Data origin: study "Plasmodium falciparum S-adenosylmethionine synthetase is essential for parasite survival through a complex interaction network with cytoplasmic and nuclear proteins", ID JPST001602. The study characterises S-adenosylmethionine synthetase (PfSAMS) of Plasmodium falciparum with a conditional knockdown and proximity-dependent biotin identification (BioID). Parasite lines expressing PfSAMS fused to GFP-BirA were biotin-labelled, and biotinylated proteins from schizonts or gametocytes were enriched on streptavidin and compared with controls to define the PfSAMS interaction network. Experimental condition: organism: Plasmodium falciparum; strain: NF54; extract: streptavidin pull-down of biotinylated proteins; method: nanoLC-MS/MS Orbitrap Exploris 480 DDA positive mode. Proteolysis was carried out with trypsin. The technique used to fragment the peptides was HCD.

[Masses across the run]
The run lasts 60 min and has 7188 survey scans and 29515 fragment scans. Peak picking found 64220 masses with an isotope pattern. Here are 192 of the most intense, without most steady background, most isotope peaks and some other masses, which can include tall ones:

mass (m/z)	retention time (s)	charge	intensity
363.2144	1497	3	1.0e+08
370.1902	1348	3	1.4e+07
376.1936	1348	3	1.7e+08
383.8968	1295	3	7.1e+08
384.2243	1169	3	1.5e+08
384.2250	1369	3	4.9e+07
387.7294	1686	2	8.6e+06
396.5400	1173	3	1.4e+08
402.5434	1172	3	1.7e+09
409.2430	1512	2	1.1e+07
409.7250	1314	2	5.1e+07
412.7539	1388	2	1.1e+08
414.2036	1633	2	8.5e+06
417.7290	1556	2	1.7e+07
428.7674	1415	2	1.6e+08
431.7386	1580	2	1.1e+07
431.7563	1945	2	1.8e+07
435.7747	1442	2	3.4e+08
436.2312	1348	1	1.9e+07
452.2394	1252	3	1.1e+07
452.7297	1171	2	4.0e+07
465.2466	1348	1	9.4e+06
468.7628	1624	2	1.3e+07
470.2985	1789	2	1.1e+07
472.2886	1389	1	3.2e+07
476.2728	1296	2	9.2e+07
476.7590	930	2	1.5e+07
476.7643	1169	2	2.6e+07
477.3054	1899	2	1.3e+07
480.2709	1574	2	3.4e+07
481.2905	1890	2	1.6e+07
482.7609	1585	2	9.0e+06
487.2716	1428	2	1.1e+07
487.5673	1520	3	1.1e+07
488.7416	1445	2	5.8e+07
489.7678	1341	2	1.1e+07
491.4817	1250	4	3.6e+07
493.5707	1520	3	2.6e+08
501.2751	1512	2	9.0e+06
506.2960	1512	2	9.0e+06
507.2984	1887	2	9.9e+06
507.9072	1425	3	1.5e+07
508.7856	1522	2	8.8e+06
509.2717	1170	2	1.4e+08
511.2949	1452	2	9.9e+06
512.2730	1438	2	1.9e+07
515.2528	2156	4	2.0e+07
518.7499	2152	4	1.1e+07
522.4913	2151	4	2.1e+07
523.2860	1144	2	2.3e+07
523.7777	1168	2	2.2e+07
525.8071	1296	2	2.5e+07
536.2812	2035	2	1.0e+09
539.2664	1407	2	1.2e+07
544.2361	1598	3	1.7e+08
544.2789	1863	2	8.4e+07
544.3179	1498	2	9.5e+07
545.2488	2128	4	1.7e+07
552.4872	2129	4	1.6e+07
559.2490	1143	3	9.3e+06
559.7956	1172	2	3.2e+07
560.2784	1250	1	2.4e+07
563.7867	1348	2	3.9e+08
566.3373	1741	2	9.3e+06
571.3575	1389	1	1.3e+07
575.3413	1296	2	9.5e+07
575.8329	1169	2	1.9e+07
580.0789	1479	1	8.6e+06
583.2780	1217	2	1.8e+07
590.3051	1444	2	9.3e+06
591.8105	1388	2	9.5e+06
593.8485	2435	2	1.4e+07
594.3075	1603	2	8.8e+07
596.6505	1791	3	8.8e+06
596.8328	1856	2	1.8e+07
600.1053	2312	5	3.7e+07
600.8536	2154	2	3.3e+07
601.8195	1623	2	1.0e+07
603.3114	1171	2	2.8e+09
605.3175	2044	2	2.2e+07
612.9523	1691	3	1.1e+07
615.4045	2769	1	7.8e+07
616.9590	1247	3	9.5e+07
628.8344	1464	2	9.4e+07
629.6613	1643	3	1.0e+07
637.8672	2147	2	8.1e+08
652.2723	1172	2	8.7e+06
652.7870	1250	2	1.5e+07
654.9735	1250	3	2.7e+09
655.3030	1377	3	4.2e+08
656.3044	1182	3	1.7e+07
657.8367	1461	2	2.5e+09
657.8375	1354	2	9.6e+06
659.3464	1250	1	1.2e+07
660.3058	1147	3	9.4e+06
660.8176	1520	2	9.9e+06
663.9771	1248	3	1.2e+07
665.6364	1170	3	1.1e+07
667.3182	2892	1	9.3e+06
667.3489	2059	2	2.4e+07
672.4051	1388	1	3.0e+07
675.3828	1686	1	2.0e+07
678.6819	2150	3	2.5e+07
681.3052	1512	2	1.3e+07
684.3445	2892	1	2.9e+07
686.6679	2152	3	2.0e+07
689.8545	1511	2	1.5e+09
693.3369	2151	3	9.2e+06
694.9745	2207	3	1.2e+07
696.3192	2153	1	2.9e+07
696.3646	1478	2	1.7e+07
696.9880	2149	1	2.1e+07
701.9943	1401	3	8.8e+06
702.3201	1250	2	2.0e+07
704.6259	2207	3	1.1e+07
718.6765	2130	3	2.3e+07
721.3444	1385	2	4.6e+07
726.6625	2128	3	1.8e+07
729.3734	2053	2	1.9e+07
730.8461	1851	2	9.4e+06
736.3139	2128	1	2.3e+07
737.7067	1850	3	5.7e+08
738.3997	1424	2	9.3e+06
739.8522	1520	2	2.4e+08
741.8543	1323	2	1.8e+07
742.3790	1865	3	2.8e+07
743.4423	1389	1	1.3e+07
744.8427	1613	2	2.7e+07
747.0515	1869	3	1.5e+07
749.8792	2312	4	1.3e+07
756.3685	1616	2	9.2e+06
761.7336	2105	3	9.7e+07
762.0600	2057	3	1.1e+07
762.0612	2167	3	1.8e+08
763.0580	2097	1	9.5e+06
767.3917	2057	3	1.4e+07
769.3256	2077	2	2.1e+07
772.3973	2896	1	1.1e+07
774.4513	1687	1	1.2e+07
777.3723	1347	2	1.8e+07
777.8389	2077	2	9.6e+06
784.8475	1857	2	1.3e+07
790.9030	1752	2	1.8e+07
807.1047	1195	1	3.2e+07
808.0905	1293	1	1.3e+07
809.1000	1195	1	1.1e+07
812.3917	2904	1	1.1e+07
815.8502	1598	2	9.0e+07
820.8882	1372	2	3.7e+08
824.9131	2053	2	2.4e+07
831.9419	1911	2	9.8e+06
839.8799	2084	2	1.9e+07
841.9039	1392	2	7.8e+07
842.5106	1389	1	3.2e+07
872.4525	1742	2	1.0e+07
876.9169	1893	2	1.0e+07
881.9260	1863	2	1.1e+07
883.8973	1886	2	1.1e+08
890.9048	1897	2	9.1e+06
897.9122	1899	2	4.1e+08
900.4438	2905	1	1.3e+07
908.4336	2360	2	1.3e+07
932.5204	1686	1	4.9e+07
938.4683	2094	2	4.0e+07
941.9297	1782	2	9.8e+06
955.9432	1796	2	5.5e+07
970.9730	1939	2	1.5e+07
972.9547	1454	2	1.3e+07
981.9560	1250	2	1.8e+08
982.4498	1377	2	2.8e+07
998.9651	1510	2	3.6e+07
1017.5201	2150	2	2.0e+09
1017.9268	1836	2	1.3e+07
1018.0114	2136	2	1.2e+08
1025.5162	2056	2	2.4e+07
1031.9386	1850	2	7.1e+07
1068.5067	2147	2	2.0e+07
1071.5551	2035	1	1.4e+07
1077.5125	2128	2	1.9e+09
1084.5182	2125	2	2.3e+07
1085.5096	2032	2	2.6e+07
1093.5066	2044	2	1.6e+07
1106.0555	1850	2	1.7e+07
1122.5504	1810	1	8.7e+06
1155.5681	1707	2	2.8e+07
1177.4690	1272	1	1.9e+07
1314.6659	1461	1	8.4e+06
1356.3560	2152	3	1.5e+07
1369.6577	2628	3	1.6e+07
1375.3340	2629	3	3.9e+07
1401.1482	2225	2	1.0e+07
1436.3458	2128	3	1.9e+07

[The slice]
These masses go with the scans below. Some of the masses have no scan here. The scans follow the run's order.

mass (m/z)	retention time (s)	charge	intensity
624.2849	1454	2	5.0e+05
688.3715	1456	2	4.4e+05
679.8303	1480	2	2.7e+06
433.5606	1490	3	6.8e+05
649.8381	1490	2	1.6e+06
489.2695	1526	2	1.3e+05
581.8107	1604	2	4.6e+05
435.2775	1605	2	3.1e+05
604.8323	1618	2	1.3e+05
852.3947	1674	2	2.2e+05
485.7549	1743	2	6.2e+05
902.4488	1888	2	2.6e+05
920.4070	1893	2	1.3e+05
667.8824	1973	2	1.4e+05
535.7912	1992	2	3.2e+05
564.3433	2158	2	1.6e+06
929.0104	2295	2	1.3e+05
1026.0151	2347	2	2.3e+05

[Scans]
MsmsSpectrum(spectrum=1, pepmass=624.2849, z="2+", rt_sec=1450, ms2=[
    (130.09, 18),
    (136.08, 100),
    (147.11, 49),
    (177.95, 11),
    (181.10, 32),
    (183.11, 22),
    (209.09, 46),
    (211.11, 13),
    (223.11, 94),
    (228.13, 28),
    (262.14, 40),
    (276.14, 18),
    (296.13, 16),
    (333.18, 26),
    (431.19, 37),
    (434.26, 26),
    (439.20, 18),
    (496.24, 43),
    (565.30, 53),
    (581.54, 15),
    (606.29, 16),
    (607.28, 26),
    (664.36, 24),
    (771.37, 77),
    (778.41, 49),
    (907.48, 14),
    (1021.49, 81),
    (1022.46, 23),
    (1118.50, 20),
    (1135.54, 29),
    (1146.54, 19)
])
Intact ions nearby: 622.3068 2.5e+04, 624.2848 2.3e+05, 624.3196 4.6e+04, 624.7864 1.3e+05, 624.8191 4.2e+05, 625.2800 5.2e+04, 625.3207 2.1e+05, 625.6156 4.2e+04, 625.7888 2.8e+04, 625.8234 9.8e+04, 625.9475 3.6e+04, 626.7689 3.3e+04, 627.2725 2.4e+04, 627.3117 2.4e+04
Candidate sequences:
1. EPSYFQYADK (0.99)
Marked peaks: 147.11: y1+, 262.14: y2+, 333.18: y3+, 496.24: y4+, 771.37: y6+, 130.09: y1-NH3+, 606.29: y5-H2O+, 607.28: y5-NH3+, 209.09: b2-H2O+, 296.13: b3-H2O+, 276.14: internal FQ, 439.20: internal YFQ, 136.08: imm(Y)

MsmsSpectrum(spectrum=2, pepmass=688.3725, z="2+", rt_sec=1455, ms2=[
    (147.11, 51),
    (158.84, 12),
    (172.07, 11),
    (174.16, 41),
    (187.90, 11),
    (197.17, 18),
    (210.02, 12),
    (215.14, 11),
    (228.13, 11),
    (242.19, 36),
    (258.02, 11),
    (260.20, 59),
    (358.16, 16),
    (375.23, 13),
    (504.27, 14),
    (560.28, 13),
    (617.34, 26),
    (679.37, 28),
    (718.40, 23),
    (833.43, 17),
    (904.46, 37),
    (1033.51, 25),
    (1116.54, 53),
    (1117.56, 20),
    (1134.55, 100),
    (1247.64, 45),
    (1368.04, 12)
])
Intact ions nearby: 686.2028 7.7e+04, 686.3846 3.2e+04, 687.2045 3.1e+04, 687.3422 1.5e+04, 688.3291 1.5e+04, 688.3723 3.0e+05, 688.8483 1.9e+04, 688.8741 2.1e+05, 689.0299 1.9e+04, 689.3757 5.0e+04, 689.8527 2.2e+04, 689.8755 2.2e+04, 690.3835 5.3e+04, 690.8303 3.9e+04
Candidate sequences:
1. KLTEADTLEDLK (0.99)
Marked peaks: 147.11: y1+, 260.20: y2+, 375.23: y3+, 504.27: y4+, 718.40: y6+, 833.43: y7+, 904.46: y8+, 1033.51: y9+, 1134.55: y10+, 1247.64: y11+, 242.19: b2+, 1116.54: b10+, 679.37: p-H2O++, 358.16: internal LED

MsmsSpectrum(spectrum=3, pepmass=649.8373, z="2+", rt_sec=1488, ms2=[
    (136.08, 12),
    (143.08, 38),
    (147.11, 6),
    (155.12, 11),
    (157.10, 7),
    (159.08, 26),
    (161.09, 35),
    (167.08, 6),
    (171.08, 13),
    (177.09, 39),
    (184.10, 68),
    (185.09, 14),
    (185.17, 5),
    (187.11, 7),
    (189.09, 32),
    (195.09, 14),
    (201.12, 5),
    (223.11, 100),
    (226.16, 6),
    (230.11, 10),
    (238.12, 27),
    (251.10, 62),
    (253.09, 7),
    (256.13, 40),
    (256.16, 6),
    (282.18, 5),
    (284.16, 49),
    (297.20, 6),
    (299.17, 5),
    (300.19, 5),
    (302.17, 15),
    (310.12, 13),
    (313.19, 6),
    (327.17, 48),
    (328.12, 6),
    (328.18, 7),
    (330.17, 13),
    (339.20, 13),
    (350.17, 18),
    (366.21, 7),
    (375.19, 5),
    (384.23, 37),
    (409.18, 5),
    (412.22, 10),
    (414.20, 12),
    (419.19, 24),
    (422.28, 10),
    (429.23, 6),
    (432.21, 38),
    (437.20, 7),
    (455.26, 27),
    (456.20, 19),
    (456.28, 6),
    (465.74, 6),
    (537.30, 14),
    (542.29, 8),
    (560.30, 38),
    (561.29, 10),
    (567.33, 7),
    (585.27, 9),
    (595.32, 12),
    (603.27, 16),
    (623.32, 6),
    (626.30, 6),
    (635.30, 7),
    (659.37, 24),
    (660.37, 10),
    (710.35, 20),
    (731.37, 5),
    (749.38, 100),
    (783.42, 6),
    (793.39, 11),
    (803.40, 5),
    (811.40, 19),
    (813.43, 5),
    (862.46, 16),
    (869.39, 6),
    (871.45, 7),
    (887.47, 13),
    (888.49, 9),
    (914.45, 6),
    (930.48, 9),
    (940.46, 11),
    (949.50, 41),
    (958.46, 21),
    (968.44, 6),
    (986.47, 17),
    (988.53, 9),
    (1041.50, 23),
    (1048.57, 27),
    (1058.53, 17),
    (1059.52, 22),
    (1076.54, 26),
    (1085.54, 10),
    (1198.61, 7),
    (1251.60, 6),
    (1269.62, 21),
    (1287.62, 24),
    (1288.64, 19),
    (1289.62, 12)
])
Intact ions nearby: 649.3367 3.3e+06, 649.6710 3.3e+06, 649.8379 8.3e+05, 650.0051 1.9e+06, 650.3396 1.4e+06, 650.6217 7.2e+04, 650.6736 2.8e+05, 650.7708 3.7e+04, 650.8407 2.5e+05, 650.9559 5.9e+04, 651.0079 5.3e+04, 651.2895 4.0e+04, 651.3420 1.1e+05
Candidate sequences:
1. SYVSIPDDKFK (0.99)
Marked peaks: 147.11: y1+, 422.28: y3+, 537.30: y4+, 749.38: y6+, 375.19: y6++, 862.46: y7+, 949.50: y8+, 1048.57: y9+, 251.10: b2+, 350.17: b3+, 437.20: b4+, 635.30: y5-NH3+, 731.37: y6-H2O+, 419.19: b4-H2O+, 223.11: a2+, 282.18: internal VSI-H2O, 300.19: internal VSI, 328.12: internal PDD, 136.08: imm(Y)

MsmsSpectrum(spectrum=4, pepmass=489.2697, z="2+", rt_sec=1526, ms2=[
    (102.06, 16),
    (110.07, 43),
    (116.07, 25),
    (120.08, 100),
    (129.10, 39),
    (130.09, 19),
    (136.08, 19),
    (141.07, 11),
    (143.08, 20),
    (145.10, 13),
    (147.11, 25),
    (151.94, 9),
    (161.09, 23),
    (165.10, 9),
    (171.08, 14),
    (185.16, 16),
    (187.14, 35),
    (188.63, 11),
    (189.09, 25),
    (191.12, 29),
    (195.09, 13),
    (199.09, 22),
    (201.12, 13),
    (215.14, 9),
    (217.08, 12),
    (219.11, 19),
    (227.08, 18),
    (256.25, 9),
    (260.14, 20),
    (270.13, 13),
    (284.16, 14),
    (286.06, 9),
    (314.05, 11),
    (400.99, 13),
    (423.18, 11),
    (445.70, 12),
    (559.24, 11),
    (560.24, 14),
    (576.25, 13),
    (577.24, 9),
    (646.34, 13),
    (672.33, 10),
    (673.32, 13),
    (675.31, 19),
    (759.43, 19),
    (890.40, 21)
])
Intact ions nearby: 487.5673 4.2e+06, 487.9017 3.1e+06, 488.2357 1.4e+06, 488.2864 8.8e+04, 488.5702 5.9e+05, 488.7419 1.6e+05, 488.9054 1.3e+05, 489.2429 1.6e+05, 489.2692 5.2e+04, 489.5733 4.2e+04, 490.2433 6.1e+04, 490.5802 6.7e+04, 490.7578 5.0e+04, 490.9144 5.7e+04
Candidate sequences: none found

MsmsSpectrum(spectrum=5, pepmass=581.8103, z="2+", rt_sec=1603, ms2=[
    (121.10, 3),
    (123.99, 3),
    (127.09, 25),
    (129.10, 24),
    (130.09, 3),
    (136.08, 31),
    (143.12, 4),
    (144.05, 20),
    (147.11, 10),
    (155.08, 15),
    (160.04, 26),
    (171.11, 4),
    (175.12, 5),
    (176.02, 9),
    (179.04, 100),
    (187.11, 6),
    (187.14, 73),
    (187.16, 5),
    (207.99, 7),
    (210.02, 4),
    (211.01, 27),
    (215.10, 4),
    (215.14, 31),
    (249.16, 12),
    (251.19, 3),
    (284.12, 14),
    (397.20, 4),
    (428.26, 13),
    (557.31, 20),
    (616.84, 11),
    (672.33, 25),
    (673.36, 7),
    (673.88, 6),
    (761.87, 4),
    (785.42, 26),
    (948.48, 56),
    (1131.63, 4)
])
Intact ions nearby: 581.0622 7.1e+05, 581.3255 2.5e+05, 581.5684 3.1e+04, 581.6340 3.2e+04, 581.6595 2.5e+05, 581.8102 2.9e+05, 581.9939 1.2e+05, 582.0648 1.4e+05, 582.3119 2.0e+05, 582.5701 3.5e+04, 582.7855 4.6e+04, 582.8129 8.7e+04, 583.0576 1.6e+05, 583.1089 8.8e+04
Candidate sequences:
1. TLYLDEGPVR (0.99)
Marked peaks: 175.12: y1+, 428.26: y4+, 557.31: y5+, 672.33: y6+, 785.42: y7+, 948.48: y8+, 215.14: b2+, 187.14: a2+, 127.09: internal GP-CO, 155.08: internal GP, 284.12: internal EGP, 136.08: imm(Y)

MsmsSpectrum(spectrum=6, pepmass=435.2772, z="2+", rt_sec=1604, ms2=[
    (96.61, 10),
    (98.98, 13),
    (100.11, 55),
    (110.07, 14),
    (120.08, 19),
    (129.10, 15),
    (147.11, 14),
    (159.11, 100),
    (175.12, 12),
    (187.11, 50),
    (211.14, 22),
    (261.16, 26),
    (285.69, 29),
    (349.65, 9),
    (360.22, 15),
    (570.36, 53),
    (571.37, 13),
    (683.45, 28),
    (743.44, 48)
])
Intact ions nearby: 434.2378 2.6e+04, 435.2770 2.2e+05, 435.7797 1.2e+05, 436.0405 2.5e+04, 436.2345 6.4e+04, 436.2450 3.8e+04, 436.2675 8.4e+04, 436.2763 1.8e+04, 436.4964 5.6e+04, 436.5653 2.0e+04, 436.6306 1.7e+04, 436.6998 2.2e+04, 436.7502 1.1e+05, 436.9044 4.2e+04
Candidate sequences:
1. SVLPIVNK (0.99)
Marked peaks: 147.11: y1+, 261.16: y2+, 360.22: y3+, 570.36: y5+, 285.69: y5++, 683.45: y6+, 187.11: b2+, 129.10: y1-H2O+, 159.11: a2+, 211.14: internal LP

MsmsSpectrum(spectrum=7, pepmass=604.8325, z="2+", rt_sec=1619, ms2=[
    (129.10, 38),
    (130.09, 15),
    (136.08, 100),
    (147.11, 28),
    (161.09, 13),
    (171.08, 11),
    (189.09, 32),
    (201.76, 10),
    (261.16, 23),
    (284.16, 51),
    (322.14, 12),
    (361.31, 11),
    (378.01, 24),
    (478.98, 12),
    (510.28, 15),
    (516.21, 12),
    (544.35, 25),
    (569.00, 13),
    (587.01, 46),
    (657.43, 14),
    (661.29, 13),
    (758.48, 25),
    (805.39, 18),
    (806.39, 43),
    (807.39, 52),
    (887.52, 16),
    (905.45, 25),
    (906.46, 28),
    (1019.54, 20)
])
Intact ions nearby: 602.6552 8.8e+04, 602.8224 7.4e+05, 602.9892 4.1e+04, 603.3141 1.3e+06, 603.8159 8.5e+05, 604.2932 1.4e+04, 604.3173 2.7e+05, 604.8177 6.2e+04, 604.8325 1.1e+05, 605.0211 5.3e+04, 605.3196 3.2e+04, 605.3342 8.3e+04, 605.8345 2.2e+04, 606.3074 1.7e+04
Candidate sequences:
1. TGYETIGIINK (0.99)
Marked peaks: 147.11: y1+, 261.16: y2+, 544.35: y5+, 657.43: y6+, 758.48: y7+, 887.52: y8+, 322.14: b3+, 129.10: y1-H2O+, 130.09: y1-NH3+, 136.08: imm(Y)

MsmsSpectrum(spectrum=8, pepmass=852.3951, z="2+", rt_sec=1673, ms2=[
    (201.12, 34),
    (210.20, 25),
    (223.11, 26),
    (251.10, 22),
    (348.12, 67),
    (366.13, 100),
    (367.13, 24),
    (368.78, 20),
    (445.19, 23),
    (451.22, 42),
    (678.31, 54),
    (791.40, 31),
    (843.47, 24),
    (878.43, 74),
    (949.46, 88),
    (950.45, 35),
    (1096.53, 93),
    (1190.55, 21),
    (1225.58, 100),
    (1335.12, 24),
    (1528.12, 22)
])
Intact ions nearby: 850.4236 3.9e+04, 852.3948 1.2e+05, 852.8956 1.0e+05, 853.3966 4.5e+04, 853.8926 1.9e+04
Candidate sequences:
1. YSDIEFASLNNDSTK (0.99)
Marked peaks: 678.31: y6+, 791.40: y7+, 878.43: y8+, 949.46: y9+, 1096.53: y10+, 1225.58: y11+, 251.10: b2+, 366.13: b3+, 348.12: b3-H2O+, 223.11: a2+, 201.12: internal SL, 445.19: internal SDIE

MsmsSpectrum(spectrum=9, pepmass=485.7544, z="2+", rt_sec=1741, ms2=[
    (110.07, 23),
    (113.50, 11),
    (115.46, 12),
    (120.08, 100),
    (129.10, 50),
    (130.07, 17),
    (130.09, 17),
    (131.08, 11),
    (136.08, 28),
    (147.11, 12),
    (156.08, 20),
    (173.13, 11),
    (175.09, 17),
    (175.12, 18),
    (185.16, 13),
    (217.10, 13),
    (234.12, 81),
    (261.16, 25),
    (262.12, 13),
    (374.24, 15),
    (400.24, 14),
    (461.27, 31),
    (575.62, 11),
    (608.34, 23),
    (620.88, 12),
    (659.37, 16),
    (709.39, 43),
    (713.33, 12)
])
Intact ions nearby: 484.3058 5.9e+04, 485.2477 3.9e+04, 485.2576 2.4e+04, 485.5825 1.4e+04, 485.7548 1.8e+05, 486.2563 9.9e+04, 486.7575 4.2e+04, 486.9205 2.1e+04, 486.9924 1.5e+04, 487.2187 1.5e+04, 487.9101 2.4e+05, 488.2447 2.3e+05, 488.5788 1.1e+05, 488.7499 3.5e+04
Candidate sequences:
1. NFTFSLNK (0.99)
Marked peaks: 147.11: y1+, 261.16: y2+, 374.24: y3+, 461.27: y4+, 608.34: y5+, 709.39: y6+, 262.12: b2+, 129.10: y1-H2O+, 130.09: y1-NH3+, 234.12: a2+, 120.08: imm(F)

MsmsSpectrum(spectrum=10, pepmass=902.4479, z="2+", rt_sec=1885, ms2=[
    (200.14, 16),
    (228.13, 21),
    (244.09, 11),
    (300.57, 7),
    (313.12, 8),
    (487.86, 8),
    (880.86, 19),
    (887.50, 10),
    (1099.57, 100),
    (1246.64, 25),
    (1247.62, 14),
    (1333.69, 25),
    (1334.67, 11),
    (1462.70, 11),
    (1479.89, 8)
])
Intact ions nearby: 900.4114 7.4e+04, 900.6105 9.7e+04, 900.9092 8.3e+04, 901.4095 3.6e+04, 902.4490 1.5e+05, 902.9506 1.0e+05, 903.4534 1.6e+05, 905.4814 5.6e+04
Candidate sequences:
1. NLNESFPDAQLETGLR (0.90)
Marked peaks: 887.50: y8+, 1099.57: y10+, 1246.64: y11+, 1333.69: y12+, 1462.70: y13+, 228.13: b2+, 200.14: a2+, 244.09: internal NE

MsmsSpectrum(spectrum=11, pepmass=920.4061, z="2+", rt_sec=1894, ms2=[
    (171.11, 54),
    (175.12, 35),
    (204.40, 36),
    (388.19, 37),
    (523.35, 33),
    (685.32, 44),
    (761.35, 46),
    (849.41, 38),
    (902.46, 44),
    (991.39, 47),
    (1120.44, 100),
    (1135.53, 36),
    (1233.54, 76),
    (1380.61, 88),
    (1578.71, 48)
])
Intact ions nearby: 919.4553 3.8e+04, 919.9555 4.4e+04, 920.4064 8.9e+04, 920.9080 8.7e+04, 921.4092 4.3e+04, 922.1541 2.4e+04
Candidate sequences:
1. FNPTFLEDDVDENER (0.99)
Marked peaks: 175.12: y1+, 761.35: y6+, 991.39: y8+, 1120.44: y9+, 1233.54: y10+, 1380.61: y11+, 1578.71: y13+, 849.41: b7+

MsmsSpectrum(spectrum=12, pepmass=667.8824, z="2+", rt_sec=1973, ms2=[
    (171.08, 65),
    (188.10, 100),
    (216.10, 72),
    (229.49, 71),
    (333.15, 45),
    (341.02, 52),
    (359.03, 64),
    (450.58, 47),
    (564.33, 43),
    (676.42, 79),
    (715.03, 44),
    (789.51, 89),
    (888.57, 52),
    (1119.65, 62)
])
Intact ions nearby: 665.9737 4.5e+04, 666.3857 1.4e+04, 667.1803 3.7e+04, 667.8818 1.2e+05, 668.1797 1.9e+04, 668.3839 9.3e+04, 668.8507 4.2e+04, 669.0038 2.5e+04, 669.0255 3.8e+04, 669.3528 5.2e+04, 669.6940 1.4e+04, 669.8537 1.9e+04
Candidate sequences:
1. NTSGSVITTILTK (0.90)
Marked peaks: 676.42: y6+, 789.51: y7+, 888.57: y8+, 1119.65: y11+, 216.10: b2+, 188.10: a2+

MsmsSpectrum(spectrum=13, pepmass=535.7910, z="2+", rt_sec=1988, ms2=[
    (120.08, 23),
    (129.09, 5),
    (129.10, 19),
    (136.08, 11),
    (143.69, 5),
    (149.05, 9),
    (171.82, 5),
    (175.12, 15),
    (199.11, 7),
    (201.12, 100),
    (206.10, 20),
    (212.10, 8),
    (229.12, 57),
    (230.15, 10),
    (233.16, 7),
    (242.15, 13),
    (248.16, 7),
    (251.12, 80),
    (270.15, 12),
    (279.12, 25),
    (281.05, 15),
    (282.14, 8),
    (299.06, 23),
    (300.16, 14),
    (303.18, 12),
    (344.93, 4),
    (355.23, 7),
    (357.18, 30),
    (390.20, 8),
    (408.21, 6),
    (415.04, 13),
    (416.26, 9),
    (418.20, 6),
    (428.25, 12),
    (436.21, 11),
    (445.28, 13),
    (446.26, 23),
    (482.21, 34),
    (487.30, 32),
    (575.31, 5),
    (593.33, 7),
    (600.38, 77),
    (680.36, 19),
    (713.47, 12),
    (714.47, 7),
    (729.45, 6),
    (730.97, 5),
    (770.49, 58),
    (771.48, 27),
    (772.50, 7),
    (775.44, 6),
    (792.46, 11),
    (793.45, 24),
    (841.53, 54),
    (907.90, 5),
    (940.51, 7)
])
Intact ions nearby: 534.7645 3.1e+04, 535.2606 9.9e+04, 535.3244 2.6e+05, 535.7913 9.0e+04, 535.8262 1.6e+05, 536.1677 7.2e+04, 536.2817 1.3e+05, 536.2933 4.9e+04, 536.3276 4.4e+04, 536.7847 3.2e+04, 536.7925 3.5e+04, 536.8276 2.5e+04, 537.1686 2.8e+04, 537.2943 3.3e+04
Candidate sequences: no confident match
Some peaks fit a peptide that may have been co-isolated: DLAGIIAIQR [z=2] - 175.12: y1+, 229.12: b2+, 300.16: b3+, 303.18: y2+, 357.18: b4+, 416.26: y3+, 487.30: y4+, 600.38: y5+, 841.53: y8+

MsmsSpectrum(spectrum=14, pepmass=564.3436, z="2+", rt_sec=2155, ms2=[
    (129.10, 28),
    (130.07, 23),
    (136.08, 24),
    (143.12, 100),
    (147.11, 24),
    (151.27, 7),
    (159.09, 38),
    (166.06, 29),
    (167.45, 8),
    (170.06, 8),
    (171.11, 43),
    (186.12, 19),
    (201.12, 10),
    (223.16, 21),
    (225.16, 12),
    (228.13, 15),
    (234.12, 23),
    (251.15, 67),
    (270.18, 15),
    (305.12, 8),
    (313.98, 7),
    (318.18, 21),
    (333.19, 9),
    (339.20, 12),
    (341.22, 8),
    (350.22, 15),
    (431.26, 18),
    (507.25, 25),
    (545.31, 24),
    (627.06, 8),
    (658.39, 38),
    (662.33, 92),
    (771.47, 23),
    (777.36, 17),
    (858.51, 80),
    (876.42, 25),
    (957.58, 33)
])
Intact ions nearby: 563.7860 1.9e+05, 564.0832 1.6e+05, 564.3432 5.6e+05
Candidate sequences:
1. GIVSLLNLGNK (0.99)
Marked peaks: 147.11: y1+, 318.18: y3+, 431.26: y4+, 545.31: y5+, 658.39: y6+, 771.47: y7+, 858.51: y8+, 957.58: y9+, 171.11: b2+, 270.18: b3+, 129.10: y1-H2O+, 339.20: b4-H2O+, 143.12: a2+, 201.12: internal SL, 228.13: internal LN, 341.22: internal LLN

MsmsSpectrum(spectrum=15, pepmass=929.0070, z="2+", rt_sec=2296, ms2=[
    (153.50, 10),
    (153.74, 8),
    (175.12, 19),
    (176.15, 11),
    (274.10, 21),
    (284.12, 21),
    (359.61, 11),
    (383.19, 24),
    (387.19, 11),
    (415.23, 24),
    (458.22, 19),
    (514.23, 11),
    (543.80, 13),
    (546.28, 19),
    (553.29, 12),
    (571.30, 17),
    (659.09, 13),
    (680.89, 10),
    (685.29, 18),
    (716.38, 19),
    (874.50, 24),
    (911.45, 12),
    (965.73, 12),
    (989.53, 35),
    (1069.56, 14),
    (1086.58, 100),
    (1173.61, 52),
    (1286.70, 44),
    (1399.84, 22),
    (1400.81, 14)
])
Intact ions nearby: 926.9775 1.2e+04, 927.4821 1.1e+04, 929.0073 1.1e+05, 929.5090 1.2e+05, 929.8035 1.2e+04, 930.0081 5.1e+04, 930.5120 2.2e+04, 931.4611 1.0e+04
Candidate sequences:
1. TGDIALLSPN(deam)GSLTIIDR (0.95)
Marked peaks: 175.12: y1+, 874.50: y8+, 989.53: y9+, 1086.58: y10+, 543.80: y10++, 1173.61: y11+, 1286.70: y12+, 274.10: b3+, 387.19: b4+, 458.22: b5+, 571.30: b6+, 1069.56: y10-NH3+, 553.29: b6-H2O+

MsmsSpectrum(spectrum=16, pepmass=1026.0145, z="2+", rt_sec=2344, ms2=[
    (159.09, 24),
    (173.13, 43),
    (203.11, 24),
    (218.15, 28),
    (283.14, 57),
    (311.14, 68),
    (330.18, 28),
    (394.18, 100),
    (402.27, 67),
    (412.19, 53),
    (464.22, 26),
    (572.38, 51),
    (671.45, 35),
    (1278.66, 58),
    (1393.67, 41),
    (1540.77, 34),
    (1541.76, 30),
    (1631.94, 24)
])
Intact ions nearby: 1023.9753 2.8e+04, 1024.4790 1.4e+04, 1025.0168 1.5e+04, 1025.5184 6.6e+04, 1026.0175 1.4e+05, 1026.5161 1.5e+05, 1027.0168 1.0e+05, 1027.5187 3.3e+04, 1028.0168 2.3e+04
Candidate sequences:
1. YFTVFDYDNQSVGIALAK (0.90)
Marked peaks: 218.15: y2+, 402.27: y4+, 572.38: y6+, 671.45: y7+, 1278.66: y12+, 1540.77: y14+, 311.14: b2+, 412.19: b3+, 394.18: b3-H2O+, 283.14: a2+

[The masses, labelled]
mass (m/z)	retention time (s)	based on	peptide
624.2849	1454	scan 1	EPSYFQYADK
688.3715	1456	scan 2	KLTEADTLEDLK
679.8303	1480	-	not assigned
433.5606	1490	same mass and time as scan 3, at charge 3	SYVSIPDDKFK
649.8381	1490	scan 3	SYVSIPDDKFK
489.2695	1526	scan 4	not assigned
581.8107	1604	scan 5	TLYLDEGPVR
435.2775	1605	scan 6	SVLPIVNK
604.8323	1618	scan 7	TGYETIGIINK
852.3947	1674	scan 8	YSDIEFASLNNDSTK
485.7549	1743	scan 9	NFTFSLNK
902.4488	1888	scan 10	NLNESFPDAQLETGLR
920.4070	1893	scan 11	FNPTFLEDDVDENER
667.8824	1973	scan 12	NTSGSVITTILTK
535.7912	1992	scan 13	not assigned
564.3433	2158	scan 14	GIVSLLNLGNK
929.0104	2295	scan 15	TGDIALLSPN(deam)GSLTIIDR
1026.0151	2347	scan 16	YFTVFDYDNQSVGIALAK